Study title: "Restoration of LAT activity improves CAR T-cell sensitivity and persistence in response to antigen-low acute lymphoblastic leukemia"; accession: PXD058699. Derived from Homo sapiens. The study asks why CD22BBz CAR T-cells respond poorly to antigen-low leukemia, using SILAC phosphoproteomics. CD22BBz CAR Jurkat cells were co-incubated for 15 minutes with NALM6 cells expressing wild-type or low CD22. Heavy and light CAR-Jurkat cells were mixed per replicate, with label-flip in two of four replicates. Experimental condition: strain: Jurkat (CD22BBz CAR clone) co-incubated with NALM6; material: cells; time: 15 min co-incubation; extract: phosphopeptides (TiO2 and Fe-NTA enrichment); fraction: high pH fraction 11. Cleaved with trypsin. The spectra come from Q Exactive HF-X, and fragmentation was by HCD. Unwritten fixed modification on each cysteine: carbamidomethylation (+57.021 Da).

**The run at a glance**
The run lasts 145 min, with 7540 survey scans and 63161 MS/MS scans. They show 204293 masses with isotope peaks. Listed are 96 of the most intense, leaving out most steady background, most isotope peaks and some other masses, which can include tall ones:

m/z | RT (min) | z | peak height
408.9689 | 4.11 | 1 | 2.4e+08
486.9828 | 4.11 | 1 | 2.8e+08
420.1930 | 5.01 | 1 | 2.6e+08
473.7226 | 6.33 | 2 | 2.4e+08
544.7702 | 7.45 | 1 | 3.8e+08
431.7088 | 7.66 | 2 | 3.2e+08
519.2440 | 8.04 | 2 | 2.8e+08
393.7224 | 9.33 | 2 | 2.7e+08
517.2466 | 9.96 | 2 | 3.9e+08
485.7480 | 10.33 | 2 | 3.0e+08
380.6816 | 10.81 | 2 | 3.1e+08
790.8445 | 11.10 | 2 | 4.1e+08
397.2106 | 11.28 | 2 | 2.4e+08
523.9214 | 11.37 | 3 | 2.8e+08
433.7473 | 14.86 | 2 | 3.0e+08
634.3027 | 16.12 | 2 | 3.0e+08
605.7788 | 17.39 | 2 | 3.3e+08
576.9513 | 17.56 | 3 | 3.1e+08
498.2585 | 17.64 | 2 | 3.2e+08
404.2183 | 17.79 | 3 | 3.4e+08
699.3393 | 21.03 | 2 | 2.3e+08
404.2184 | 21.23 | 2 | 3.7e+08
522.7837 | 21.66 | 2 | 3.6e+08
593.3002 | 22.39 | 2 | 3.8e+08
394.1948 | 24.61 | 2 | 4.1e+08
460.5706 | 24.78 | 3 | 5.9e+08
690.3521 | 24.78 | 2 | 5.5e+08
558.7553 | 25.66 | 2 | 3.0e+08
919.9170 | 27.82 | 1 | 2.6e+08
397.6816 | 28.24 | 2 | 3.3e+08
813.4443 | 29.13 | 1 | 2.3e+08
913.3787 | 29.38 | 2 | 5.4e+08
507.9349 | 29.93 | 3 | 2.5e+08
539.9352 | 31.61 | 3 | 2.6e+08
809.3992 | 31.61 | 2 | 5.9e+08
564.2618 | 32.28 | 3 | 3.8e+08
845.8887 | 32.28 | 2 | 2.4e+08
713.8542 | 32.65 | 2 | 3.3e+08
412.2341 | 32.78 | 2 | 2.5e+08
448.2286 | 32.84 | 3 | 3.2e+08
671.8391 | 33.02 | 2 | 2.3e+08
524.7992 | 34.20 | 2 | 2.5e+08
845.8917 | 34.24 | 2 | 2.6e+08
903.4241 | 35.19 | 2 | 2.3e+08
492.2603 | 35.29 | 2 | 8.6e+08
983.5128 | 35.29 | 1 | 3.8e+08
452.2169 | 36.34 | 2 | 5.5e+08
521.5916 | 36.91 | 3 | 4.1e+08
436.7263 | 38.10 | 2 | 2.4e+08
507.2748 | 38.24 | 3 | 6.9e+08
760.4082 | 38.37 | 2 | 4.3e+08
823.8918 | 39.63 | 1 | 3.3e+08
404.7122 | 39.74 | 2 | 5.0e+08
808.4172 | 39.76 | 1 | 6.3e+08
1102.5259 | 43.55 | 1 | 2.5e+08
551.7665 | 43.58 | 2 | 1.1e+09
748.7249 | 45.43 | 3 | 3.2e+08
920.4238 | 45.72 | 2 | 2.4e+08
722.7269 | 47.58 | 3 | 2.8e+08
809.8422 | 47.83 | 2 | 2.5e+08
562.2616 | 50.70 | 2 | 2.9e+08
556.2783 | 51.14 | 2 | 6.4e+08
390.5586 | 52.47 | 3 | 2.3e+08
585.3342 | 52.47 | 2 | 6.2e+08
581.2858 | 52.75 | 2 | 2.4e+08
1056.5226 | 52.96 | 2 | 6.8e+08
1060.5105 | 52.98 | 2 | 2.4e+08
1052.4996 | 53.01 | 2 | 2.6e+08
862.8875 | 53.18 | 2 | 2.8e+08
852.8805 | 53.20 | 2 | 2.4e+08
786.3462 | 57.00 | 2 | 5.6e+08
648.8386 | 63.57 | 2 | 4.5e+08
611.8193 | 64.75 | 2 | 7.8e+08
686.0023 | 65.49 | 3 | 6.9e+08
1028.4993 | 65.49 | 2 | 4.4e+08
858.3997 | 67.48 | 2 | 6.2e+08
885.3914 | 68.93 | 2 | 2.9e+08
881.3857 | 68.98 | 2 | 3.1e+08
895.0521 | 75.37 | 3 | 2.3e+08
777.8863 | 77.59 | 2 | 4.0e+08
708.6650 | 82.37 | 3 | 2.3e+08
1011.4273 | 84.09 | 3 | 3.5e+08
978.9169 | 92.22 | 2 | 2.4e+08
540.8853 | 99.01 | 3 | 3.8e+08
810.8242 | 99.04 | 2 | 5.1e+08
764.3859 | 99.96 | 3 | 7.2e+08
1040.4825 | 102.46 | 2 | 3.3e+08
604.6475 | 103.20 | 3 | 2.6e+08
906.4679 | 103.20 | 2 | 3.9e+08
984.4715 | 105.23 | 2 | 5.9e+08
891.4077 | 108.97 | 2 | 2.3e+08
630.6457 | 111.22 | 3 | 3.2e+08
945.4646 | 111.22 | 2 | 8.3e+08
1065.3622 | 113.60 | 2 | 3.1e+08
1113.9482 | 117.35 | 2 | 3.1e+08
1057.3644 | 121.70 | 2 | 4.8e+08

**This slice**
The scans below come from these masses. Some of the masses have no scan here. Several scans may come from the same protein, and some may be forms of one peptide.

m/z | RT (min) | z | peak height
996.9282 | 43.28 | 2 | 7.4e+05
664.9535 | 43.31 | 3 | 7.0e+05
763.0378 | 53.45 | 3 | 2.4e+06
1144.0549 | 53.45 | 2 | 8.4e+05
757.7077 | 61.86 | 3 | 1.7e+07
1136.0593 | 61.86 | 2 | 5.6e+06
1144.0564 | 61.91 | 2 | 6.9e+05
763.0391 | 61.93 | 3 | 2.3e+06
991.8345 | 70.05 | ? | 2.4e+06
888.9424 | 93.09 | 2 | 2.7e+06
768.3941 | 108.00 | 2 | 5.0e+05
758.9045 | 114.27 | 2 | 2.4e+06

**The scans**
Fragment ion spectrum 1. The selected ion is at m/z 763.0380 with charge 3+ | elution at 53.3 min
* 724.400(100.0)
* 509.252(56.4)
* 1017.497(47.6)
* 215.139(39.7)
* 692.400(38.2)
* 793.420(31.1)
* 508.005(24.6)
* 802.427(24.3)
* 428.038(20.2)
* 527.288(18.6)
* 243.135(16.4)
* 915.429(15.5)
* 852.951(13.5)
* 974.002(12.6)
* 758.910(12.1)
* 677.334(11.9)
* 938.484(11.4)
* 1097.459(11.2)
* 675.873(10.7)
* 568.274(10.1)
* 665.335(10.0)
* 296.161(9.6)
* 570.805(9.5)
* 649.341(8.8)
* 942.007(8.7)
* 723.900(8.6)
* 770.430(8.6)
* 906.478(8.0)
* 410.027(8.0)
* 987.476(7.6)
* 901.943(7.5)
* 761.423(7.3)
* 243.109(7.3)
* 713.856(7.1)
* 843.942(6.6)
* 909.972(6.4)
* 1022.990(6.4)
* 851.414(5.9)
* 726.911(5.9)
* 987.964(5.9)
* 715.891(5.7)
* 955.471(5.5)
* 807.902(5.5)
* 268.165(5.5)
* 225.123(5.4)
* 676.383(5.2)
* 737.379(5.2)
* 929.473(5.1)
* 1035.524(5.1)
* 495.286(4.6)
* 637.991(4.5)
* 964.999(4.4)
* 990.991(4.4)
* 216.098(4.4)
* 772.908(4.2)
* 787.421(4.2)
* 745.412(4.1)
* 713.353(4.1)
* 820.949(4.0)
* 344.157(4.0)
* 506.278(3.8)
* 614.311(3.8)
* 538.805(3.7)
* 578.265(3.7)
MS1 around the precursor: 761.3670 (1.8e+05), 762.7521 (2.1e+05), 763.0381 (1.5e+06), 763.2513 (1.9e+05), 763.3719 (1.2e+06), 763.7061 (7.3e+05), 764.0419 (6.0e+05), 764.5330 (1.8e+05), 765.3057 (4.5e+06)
Leading candidate: ELAGNTSS[Phospho]PPLSPGR[Label:13C(6)]PSPM[Oxidation]QR[Label:13C(6)] 99%
Peak identities: y13^2 = 724.400, a2 = 215.139, y13-CH4SO^2 = 692.400, y15-H3PO4^2 = 802.427, y9^2 = 527.288, b2 = 243.135, y16-H3PO4^2 = 852.951, y19-H3PO4^2 = 974.002, y14-H3PO4^2 = 758.910, y18-H3PO4^2 = 938.484, y12^2 = 675.873, b6-H2O = 568.274, b3-H2O = 296.161, y10^2 = 570.805, y18^2 = 987.476, y16^2 = 901.943, internal AGN = 243.109, y17-H3PO4^2 = 909.972, y19^2 = 1022.990, y15^2 = 851.414, y13-NH3^2 = 715.891, y18-CH4SO^2 = 955.471, y14^2 = 807.902, b2-H2O = 225.123, y6 = 737.379, y9-CH4SO^2 = 495.286, y19-CH4SO^2 = 990.991, internal NT = 216.098, internal AGNT = 344.157, y10-CH4SO^2 = 538.805

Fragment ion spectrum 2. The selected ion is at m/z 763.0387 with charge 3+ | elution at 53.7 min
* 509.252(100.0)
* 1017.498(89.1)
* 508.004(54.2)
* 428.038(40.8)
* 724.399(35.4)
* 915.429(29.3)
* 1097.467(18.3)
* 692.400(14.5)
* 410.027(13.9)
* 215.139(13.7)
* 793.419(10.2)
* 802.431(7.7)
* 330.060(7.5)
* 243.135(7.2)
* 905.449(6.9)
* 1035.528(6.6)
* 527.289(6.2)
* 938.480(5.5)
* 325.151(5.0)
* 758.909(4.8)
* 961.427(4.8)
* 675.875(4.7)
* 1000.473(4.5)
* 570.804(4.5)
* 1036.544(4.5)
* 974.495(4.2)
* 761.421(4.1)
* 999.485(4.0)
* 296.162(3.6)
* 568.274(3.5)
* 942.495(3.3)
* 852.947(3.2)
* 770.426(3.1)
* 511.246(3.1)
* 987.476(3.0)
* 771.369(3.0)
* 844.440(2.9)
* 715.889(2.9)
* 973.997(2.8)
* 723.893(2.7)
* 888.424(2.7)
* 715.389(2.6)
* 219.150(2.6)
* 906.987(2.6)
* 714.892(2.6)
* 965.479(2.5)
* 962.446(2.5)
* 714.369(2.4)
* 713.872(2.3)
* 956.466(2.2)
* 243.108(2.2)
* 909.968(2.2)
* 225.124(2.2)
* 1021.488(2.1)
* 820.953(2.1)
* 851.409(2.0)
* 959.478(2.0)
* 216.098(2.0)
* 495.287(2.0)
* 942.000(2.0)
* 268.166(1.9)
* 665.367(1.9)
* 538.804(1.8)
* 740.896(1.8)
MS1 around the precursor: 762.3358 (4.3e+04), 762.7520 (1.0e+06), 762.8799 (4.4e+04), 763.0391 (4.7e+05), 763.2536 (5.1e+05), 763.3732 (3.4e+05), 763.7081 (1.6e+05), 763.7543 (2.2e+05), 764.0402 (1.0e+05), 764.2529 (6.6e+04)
Same precursor as scan 1 and at about the same time. The peaks in common include that scan's b2, y9^2, y10^2, y12^2, y13^2, y15^2 and y18^2.
Leading candidate: ELAGNTSS[Phospho]PPLSPGR[Label:13C(6)]PSPM[Oxidation]QR[Label:13C(6)] 95%
Peak identities: y13^2 = 724.399, y13-CH4SO^2 = 692.400, a2 = 215.139, y15-H3PO4^2 = 802.431, b2 = 243.135, y9^2 = 527.289, y18-H3PO4^2 = 938.480, y14-H3PO4^2 = 758.909, y12^2 = 675.875, y10^2 = 570.804, y9-NH3 = 1036.544, y19-H3PO4^2 13C = 974.495, b3-H2O = 296.162, b6-H2O = 568.274, y16-H3PO4^2 = 852.947, y18^2 = 987.476, y13-NH3^2 = 715.889, y19-H3PO4^2 = 973.997, y13-H2O^2 = 715.389, internal AGN = 243.108, y17-H3PO4^2 = 909.968, b2-H2O = 225.124, y15^2 = 851.409, y9-CH4SO^2 = 495.287, y10-CH4SO^2 = 538.804

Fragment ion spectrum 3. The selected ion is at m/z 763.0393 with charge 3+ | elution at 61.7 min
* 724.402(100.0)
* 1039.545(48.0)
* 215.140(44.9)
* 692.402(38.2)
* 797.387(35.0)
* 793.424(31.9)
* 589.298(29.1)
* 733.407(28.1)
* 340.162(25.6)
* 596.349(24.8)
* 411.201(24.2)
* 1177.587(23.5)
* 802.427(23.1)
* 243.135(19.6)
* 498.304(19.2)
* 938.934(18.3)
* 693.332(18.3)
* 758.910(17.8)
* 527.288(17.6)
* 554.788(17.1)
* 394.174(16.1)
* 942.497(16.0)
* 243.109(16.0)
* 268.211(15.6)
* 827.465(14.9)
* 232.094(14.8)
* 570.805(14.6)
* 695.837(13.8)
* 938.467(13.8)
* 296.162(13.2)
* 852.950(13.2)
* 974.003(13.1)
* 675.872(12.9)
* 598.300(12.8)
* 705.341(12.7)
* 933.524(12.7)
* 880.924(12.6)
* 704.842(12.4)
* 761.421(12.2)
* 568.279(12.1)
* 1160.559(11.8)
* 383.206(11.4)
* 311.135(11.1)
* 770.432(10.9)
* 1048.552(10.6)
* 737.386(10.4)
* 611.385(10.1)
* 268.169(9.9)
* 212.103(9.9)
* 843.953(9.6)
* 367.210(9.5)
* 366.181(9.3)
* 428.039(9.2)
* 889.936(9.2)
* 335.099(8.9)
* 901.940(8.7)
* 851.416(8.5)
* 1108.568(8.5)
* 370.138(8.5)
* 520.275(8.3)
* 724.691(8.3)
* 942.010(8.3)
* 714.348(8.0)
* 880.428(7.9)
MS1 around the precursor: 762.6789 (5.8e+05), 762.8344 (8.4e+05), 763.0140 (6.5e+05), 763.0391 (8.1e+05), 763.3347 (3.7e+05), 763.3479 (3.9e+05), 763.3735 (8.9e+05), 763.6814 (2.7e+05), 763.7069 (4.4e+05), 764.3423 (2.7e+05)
The same precursor as scan 2, but 8 min later. Recurring here: scan 2's b2, y9^2, y10^2, y12^2, y13^2 and y15^2.
Leading candidate: ELAGNTSS[Phospho]PPLSPGR[Label:13C(6)]PSPM[Oxidation]QR[Label:13C(6)] 90%
Peak identities: y13^2 = 724.402, a2 = 215.140, y13-CH4SO^2 = 692.402, y15-H3PO4^2 = 802.427, b2 = 243.135, y14-H3PO4^2 = 758.910, y9^2 = 527.288, internal AGN = 243.109, y10^2 = 570.805, b3-H2O = 296.162, y16-H3PO4^2 = 852.950, y19-H3PO4^2 = 974.003, y12^2 = 675.872, b6-H2O = 568.279, y16^2 = 901.940, y15^2 = 851.416

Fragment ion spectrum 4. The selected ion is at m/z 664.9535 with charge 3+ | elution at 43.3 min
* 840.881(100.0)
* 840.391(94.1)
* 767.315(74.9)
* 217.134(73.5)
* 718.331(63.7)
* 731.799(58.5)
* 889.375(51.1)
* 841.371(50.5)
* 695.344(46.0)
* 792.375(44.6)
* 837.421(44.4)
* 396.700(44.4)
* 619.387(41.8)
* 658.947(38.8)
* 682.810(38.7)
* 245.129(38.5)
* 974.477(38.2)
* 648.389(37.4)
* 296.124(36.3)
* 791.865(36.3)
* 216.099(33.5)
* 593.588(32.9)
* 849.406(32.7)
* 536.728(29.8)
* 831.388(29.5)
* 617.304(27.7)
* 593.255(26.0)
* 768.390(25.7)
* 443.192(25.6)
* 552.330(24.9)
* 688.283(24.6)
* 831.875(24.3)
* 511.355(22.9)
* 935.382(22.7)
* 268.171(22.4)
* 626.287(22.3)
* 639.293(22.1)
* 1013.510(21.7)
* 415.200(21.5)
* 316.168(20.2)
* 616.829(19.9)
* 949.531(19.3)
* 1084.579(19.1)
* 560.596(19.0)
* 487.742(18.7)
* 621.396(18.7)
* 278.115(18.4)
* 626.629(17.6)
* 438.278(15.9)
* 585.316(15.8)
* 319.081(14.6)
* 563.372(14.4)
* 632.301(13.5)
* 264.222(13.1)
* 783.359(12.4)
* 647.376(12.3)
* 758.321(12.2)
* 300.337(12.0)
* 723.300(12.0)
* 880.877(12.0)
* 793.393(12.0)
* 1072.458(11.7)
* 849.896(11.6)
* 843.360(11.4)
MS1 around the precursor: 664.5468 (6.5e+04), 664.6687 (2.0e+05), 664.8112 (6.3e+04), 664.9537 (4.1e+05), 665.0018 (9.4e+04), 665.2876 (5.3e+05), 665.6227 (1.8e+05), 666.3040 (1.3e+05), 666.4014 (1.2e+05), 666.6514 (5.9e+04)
Leading candidate: QSPFASSSEHS[Phospho]SENGSLR[Label:13C(6)] 80%; QSPFASSSEHSS[Phospho]ENGSLR[Label:13C(6)] 15%
Localization is not certain.
Peak identities under the best match: y16-H3PO4^2 = 840.391, y14^2 = 767.315, internal PF-CO = 217.134, y14-H3PO4^2 = 718.331, y13^2 = 731.799, y16^2 = 889.375, y8-H3PO4 = 837.421, p-H2O^3 = 658.947, y13-H3PO4^2 = 682.810, internal PF = 245.129, y9-H3PO4 = 974.477, b3-NH3 = 296.124, y15-H3PO4^2 = 791.865, b2 = 216.099, y16^3 13C = 593.588, y9^2 = 536.728, y16^3 = 593.255, y7 = 768.390, b4-NH3 = 443.192, y5 = 552.330, y12^2 = 688.283, y8 = 935.382, y12-H3PO4^2 = 639.293, internal PFA = 316.168, y9-H3PO4^2 = 487.742, y4 = 438.278, p-H3PO4^3 = 632.301, y14-H2O^2 = 758.321, y13-NH3^2 = 723.300, y16-NH3^2 = 880.877, y9 = 1072.458

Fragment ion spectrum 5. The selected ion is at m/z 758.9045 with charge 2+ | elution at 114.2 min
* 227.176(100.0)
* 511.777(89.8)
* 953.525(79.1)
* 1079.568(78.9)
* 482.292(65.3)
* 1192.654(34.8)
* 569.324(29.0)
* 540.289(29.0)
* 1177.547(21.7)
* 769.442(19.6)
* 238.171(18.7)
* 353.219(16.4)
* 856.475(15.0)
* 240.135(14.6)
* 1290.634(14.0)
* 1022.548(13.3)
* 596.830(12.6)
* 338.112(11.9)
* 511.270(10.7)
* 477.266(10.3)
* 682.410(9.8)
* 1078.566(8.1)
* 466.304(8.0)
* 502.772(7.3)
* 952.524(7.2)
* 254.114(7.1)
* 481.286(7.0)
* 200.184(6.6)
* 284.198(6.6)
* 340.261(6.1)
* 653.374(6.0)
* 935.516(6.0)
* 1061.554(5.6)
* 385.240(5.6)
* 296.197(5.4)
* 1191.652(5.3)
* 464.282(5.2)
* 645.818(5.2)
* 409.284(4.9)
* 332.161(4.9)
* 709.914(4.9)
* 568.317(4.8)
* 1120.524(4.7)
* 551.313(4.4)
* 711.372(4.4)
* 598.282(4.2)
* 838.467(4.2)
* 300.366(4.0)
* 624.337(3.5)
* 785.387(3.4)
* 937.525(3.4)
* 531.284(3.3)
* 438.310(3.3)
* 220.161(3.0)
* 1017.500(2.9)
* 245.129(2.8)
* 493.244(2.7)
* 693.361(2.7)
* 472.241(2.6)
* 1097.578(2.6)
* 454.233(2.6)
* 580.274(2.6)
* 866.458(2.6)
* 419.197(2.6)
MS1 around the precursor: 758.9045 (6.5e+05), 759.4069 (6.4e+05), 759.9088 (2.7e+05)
Leading candidate: LLLGS[Phospho]PSSLSPFSK[Label:2H(4)] 99%
Peak identities: b2 = 227.176, y10-H3PO4^2 = 511.777, y9 = 953.525, y11-H3PO4 = 1079.568, y4 = 482.292, y12-H3PO4 = 1192.654, y5 = 569.324, y11-H3PO4^2 = 540.289, y11 = 1177.547, y7 = 769.442, y2 = 238.171, y8 = 856.475, y12 = 1290.634, y10-H3PO4 = 1022.548, y12-H3PO4^2 = 596.830, internal LGS[Phospho] = 338.112, y9^2 = 477.266, y6 = 682.410, b5-H3PO4 = 466.304, internal LLG = 284.198, b3 = 340.261, y13-H3PO4^2 = 653.374, y9-H2O = 935.516, y3 = 385.240, y4-H2O = 464.282, y12^2 = 645.818, internal SPF = 332.161, p-H3PO4^2 = 709.914, y10 = 1120.524, y5-H2O = 551.313, y8-H2O = 838.467, y2-H2O = 220.161, b10-H2O = 1017.500, internal PF = 245.129, y13-H2O^2 = 693.361, internal PSSLS = 472.241, y11-H2O^2 = 580.274, internal SPFS = 419.197

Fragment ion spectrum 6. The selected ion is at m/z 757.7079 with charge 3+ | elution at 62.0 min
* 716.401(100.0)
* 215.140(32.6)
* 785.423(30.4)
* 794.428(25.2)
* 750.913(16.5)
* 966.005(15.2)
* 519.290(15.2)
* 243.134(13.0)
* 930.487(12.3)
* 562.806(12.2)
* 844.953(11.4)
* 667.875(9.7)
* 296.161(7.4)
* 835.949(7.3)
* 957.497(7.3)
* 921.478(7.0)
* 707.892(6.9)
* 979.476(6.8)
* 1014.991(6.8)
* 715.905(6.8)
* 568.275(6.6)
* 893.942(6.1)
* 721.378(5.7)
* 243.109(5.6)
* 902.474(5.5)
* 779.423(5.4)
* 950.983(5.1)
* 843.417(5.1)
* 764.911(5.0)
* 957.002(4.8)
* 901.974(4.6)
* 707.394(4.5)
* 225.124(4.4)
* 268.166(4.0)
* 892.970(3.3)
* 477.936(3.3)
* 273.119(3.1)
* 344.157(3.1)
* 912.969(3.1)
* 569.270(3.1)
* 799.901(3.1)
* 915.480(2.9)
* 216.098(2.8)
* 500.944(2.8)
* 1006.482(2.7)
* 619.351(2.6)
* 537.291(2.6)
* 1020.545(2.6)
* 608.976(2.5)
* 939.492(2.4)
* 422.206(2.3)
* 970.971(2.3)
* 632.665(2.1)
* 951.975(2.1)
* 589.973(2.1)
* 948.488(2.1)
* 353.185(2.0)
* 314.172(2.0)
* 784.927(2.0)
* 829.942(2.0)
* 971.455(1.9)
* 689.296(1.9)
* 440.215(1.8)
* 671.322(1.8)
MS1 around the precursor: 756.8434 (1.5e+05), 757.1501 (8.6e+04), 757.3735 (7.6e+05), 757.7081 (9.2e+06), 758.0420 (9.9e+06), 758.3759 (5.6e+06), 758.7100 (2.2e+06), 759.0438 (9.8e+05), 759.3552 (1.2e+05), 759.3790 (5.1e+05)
Compared with scan 1, the neutral mass is about 15.99 Da lighter. The peaks in common include scan 1's b2. Moved by the same mass, divided by the ion's charge: that scan's y6 to 721.378, y9^2 to 519.290, y10^2 to 562.806, y12^2 to 667.875, y13^2 to 716.401.
Leading candidate: ELAGNTSS[Phospho]PPLSPGR[Label:13C(6)]PSPMQR[Label:13C(6)] 99%
Peak identities: y13^2 = 716.401, a2 = 215.140, y15-H3PO4^2 = 794.428, y14-H3PO4^2 = 750.913, y19-H3PO4^2 = 966.005, y9^2 = 519.290, b2 = 243.134, y18-H3PO4^2 = 930.487, y10^2 = 562.806, y16-H3PO4^2 = 844.953, y12^2 = 667.875, b3-H2O = 296.161, y13-NH3^2 = 707.892, y18^2 = 979.476, y19^2 = 1014.991, b6-H2O = 568.275, y16^2 = 893.942, y6 = 721.378, internal AGN = 243.109, y17-H3PO4^2 13C = 902.474, y15^2 = 843.417, y17-H3PO4^2 = 901.974, y13-H2O^2 = 707.394, b2-H2O = 225.124, internal GNT = 273.119, internal AGNT = 344.157, y14^2 = 799.901, internal NT = 216.098, y19-NH3^2 = 1006.482, y11^2 = 619.351, y4 = 537.291, y9-NH3 = 1020.545, b4-H2O = 353.185, b3 = 314.172

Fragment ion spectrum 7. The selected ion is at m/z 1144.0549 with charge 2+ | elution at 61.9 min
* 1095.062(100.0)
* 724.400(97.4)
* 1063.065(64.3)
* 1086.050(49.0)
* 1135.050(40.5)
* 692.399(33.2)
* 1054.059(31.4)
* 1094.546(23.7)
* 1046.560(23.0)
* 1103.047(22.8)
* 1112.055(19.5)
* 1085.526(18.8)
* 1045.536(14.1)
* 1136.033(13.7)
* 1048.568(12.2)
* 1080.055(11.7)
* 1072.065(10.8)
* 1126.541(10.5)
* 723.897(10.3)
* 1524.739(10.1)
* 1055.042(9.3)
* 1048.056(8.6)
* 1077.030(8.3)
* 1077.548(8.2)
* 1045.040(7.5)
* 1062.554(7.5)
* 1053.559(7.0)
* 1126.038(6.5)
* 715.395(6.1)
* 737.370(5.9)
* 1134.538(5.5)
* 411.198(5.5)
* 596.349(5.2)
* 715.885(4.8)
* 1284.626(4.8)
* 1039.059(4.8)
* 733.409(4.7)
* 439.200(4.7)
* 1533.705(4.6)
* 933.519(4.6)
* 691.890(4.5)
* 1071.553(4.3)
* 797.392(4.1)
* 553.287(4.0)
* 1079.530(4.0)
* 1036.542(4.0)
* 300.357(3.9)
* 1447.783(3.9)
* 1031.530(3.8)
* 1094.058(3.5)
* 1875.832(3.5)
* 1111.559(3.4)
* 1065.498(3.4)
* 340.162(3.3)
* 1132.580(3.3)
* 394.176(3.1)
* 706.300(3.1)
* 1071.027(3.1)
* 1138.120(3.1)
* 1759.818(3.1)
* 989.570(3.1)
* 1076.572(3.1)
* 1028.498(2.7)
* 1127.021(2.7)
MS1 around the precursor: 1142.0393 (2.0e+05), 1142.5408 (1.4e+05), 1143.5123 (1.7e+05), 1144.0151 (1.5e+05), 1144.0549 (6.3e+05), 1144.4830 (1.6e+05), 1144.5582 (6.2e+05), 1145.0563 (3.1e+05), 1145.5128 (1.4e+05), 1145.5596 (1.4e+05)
Leading candidate: ELAGNTSS[Phospho]PPLSPGR[Label:13C(6)]PSPM[Oxidation]QR[Label:13C(6)] 35%; ELAGNTS[Phospho]SPPLSPGR[Label:13C(6)]PSPM[Oxidation]QR[Label:13C(6)] 10%; ELAGNT[Phospho]SSPPLSPGR[Label:13C(6)]PSPM[Oxidation]QR[Label:13C(6)] 10%
Localization is not certain.
Peak identities under the best match: p-H3PO4^2 = 1095.062, y13^2 = 724.400, p-H2O^2 = 1135.050, y13-CH4SO^2 = 692.399, p-CH4SO^2 = 1112.055, y9 = 1053.559, y13-H2O^2 = 715.395, y6 = 737.370, y13-NH3^2 = 715.885, y3-NH3 = 439.200, b15-NH3 = 1533.705, y4 = 553.287, y20^2 = 1079.530, y9-NH3 = 1036.542, y13 = 1447.783, y20-NH3^2 = 1071.027, y9-CH4SO = 989.570

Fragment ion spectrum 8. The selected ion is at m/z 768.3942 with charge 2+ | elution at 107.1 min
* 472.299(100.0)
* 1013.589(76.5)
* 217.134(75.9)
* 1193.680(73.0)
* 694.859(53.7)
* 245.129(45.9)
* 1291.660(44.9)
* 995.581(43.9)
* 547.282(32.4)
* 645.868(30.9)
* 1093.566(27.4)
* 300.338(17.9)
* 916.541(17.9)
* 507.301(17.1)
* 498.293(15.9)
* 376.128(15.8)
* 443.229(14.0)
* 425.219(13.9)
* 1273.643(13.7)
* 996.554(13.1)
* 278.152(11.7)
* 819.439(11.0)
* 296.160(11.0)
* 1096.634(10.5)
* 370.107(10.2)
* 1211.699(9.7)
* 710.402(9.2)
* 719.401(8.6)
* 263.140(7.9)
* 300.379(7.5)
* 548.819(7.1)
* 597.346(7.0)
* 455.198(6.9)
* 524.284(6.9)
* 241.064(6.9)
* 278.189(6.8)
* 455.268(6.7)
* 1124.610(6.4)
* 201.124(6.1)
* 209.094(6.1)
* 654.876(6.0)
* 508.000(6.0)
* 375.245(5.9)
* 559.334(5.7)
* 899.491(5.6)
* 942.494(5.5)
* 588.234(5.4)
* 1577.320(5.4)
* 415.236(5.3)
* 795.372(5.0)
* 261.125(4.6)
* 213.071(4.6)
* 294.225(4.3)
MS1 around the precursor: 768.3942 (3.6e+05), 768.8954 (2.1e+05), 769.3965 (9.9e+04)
Leading candidate: FPPTPPLFS[Phospho]PPPR[Label:13C(6)] 90%; FPPT[Phospho]PPLFSPPPR[Label:13C(6)] 5%
Localization is not certain.
Peak identities under the best match: y4 = 472.299, a2 = 217.134, y11-H3PO4 = 1193.680, y12^2 = 694.859, b2 = 245.129, y11 = 1291.660, y9-H3PO4 = 995.581, y9^2 = 547.282, y12-H3PO4^2 = 645.868, y9 = 1093.566, y9-H3PO4^2 = 498.293, b4 = 443.229, b4-H2O = 425.219, y11-H2O = 1273.643, internal PPT-H2O = 278.152, internal PPT = 296.160, y10-H3PO4 = 1096.634, p-H3PO4^2 = 719.401, y10-H3PO4^2 = 548.819, y11-H3PO4^2 = 597.346, y2 = 278.189, y4-NH3 = 455.268, y3 = 375.245, a4 = 415.236

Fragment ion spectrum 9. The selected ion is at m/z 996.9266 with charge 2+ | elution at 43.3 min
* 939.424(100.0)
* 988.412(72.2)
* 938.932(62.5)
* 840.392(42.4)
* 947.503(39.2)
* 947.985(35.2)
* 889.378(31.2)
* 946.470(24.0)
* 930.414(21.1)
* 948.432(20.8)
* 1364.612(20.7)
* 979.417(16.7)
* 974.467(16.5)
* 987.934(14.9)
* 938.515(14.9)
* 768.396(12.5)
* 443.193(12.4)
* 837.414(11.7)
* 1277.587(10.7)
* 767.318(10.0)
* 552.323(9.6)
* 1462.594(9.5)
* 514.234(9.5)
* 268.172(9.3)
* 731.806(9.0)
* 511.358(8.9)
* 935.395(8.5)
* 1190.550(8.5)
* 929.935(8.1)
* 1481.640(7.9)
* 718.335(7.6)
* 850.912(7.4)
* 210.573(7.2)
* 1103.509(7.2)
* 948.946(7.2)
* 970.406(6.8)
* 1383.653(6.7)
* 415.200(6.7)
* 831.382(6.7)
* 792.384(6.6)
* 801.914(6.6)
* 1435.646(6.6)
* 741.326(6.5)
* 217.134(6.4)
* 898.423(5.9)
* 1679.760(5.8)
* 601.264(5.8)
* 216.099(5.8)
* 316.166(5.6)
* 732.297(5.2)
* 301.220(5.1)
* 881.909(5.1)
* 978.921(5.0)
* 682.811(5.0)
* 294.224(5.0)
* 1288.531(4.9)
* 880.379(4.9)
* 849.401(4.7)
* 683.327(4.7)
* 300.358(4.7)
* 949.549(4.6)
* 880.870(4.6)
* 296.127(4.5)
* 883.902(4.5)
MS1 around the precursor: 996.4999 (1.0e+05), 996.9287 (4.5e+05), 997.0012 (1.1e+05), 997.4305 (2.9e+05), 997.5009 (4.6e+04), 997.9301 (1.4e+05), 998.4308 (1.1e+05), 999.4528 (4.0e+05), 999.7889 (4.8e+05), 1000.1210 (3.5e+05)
Leading candidate: QSPFASSSEHS[Phospho]SENGSLR[Label:13C(6)] 98%
Peak identities: p-NH3^2 = 988.412, y16-H3PO4^2 = 840.392, y16^2 = 889.378, y13-H3PO4 = 1364.612, y7 = 768.396, b4-NH3 = 443.193, y8-H3PO4 = 837.414, y12-H3PO4 = 1277.587, y14^2 = 767.318, y5 = 552.323, y13 = 1462.594, b5-NH3 = 514.234, y13^2 = 731.806, y8 = 935.395, y11-H3PO4 = 1190.550, y14-H3PO4^2 = 718.335, y14-H3PO4 = 1435.646, b6-NH3 = 601.264, b2 = 216.099, internal PFA = 316.166, y13-H3PO4^2 = 682.811, y2 = 294.224, y11 = 1288.531, y16-H2O^2 = 880.379, y16-NH3^2 = 880.870, b3-NH3 = 296.127, y17-H3PO4^2 = 883.902

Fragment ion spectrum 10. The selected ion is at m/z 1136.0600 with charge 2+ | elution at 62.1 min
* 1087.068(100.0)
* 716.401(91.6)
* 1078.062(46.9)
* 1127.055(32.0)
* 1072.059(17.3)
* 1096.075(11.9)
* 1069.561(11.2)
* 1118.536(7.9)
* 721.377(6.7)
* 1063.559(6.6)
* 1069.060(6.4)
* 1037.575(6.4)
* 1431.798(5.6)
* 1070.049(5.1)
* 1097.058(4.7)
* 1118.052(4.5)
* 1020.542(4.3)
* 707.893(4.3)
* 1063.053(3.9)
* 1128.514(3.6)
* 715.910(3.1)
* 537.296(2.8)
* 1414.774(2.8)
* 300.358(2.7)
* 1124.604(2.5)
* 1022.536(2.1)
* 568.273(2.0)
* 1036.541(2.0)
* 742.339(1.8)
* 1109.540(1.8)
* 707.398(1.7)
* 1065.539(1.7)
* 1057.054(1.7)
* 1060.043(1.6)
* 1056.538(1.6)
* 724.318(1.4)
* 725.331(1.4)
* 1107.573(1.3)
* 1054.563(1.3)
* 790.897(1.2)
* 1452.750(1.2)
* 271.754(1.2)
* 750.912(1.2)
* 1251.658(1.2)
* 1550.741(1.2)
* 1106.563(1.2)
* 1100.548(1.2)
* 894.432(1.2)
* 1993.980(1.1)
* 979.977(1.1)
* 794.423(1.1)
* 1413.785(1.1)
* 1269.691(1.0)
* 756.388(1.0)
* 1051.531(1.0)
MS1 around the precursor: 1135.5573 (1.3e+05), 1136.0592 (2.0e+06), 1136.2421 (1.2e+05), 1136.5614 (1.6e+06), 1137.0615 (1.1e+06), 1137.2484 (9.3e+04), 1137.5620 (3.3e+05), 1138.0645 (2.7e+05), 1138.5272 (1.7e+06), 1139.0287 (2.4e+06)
The same neutral mass as scan 6, at another charge and at about the same time. Shared peaks include that scan's y4, y6 and y13^2.
Leading candidate: ELAGNTSS[Phospho]PPLSPGR[Label:13C(6)]PSPMQR[Label:13C(6)] 90%
Peak identities: p-H3PO4^2 = 1087.068, y13^2 = 716.401, p-H2O^2 = 1127.055, y6 = 721.377, y9 = 1037.575, y13 = 1431.798, y9-NH3 = 1020.542, y13-NH3^2 = 707.893, y4 = 537.296, y13-NH3 = 1414.774, y10 = 1124.604, y20-H3PO4^2 = 1022.536, b6-H2O = 568.273, b8-H3PO4 = 742.339, y13-H2O^2 = 707.398, y10-NH3 = 1107.573, y14-H2O^2 = 790.897, b15-H3PO4 = 1452.750, y14-H3PO4^2 = 750.912, b15 = 1550.741, y15-H3PO4^2 = 794.423, y13-H2O = 1413.785

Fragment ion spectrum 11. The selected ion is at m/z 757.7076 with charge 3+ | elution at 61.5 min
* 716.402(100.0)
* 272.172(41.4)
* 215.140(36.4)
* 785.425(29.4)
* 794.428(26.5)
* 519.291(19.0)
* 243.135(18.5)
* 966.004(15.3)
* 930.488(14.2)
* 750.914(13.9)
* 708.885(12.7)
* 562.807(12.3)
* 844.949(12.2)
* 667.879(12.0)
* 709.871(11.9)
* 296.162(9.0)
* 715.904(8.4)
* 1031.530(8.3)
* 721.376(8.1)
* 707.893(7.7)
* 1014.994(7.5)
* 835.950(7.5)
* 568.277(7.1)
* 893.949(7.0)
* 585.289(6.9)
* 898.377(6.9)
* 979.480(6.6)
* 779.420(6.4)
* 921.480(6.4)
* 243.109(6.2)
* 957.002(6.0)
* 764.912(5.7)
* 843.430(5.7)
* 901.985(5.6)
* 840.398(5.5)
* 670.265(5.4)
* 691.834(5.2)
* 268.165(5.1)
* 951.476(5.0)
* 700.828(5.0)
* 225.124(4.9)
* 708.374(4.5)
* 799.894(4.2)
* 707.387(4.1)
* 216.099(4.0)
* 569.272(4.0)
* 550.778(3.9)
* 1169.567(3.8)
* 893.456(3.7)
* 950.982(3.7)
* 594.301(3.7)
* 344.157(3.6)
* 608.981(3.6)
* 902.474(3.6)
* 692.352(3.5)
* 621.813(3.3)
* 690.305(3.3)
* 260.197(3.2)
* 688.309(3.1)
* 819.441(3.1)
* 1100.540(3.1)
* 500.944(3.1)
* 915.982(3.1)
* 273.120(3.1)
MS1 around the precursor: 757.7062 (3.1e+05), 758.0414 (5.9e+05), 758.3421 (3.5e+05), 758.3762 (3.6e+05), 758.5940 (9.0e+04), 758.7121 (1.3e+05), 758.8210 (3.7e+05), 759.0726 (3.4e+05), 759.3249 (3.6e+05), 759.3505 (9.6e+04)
The same precursor as scan 6 and at about the same time. The peaks in common include that scan's y10^2, y12^2, y13^2, y14^2, y15^2, y16^2, y18^2 and y19^2.
Leading candidate: ELAGNTSS[Phospho]PPLSPGR[Label:13C(6)]PSPMQR[Label:13C(6)] 99%
Peak identities: y13^2 = 716.402, a2 = 215.140, y15-H3PO4^2 = 794.428, y9^2 = 519.291, b2 = 243.135, y19-H3PO4^2 = 966.004, y18-H3PO4^2 = 930.488, y14-H3PO4^2 = 750.914, y10^2 = 562.807, y16-H3PO4^2 = 844.949, y12^2 = 667.879, b3-H2O = 296.162, y6 = 721.376, y13-NH3^2 = 707.893, y19^2 = 1014.994, b6-H2O = 568.277, y16^2 = 893.949, y18^2 = 979.480, internal AGN = 243.109, y15^2 = 843.430, y17-H3PO4^2 = 901.985, b2-H2O = 225.124, y14^2 = 799.894, y13-H2O^2 = 707.387, internal NT = 216.099, internal AGNT = 344.157, internal GNT = 273.120

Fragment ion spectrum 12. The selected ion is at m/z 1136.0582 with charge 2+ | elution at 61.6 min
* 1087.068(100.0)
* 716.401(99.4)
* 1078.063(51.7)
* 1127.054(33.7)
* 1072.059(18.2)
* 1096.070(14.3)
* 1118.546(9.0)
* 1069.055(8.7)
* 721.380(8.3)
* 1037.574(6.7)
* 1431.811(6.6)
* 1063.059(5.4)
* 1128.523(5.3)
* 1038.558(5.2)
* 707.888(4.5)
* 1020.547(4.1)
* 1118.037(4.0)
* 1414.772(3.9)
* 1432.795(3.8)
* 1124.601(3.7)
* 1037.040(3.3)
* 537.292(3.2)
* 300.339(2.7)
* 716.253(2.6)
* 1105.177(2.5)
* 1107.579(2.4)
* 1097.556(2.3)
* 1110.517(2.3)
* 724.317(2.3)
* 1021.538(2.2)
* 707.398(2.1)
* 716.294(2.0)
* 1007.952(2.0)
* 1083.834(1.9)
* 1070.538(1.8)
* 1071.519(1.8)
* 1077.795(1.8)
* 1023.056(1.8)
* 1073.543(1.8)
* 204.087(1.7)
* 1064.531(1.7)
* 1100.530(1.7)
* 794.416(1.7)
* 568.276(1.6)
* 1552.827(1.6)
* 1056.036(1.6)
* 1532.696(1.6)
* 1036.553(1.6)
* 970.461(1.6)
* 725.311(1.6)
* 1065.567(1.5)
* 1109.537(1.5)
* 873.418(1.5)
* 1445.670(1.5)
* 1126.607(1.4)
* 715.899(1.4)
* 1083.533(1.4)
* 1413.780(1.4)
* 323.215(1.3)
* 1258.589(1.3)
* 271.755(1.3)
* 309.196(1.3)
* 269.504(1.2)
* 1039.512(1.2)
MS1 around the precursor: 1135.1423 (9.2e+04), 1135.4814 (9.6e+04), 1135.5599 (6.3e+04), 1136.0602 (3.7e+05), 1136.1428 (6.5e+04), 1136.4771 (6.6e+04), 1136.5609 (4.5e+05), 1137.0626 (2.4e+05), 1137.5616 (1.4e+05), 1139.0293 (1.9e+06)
The same neutral mass as scan 6, at another charge and at about the same time. Shared peaks include scan 6's y4, y6 and y13^2.
Leading candidate: ELAGNTSS[Phospho]PPLSPGR[Label:13C(6)]PSPMQR[Label:13C(6)] 85%
Peak identities: p-H3PO4^2 = 1087.068, y13^2 = 716.401, p-H2O^2 = 1127.054, y6 = 721.380, y9 = 1037.574, y13 = 1431.811, y13-NH3^2 = 707.888, y9-NH3 = 1020.547, y13-NH3 = 1414.772, y10 = 1124.601, y4 = 537.292, y10-NH3 = 1107.579, y13-H2O^2 = 707.398, y20^2 = 1071.519, y15-H3PO4^2 = 794.416, b6-H2O = 568.276, b15-H2O = 1532.696, y18-H2O^2 = 970.461, y13-H2O = 1413.780, y2 = 309.196

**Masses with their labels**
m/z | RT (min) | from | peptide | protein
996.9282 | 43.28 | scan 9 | QSPFASSSEHS[Phospho]SENGSLR[Label:13C(6)] | BCL11A
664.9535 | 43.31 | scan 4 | QSPFASSSEHS[Phospho]SENGSLR[Label:13C(6)] (site uncertain) | BCL11A
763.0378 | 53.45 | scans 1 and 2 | ELAGNTSS[Phospho]PPLSPGR[Label:13C(6)]PSPM[Oxidation]QR[Label:13C(6)] | BCL11A
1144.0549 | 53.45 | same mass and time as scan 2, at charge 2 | ELAGNTSS[Phospho]PPLSPGR[Label:13C(6)]PSPM[Oxidation]QR[Label:13C(6)] | BCL11A
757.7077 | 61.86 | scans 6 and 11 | ELAGNTSS[Phospho]PPLSPGR[Label:13C(6)]PSPMQR[Label:13C(6)] | BCL11A
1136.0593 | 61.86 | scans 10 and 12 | ELAGNTSS[Phospho]PPLSPGR[Label:13C(6)]PSPMQR[Label:13C(6)] | BCL11A
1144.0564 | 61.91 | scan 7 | ELAGNTSS[Phospho]PPLSPGR[Label:13C(6)]PSPM[Oxidation]QR[Label:13C(6)] (only a guess) | BCL11A, if the peptide is right
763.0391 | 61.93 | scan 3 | ELAGNTSS[Phospho]PPLSPGR[Label:13C(6)]PSPM[Oxidation]QR[Label:13C(6)] | BCL11A
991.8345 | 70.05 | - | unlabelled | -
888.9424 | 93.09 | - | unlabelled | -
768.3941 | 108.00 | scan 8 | FPPTPPLFS[Phospho]PPPR[Label:13C(6)] (site uncertain) | BCL11A
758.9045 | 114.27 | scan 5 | LLLGS[Phospho]PSSLSPFSK[Label:2H(4)] | BCL11A

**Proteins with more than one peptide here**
- Scans 1, 2, 3, 4, 5, 6, 8, 9, 10, 11 and 12: 4 peptides of BCL11 transcription factor A (BCL11A, Q9H165). These scans cover residues 259-271, 321-341, 621-634 and 681-698 of its 835 residues. Scan 7 may belong here too.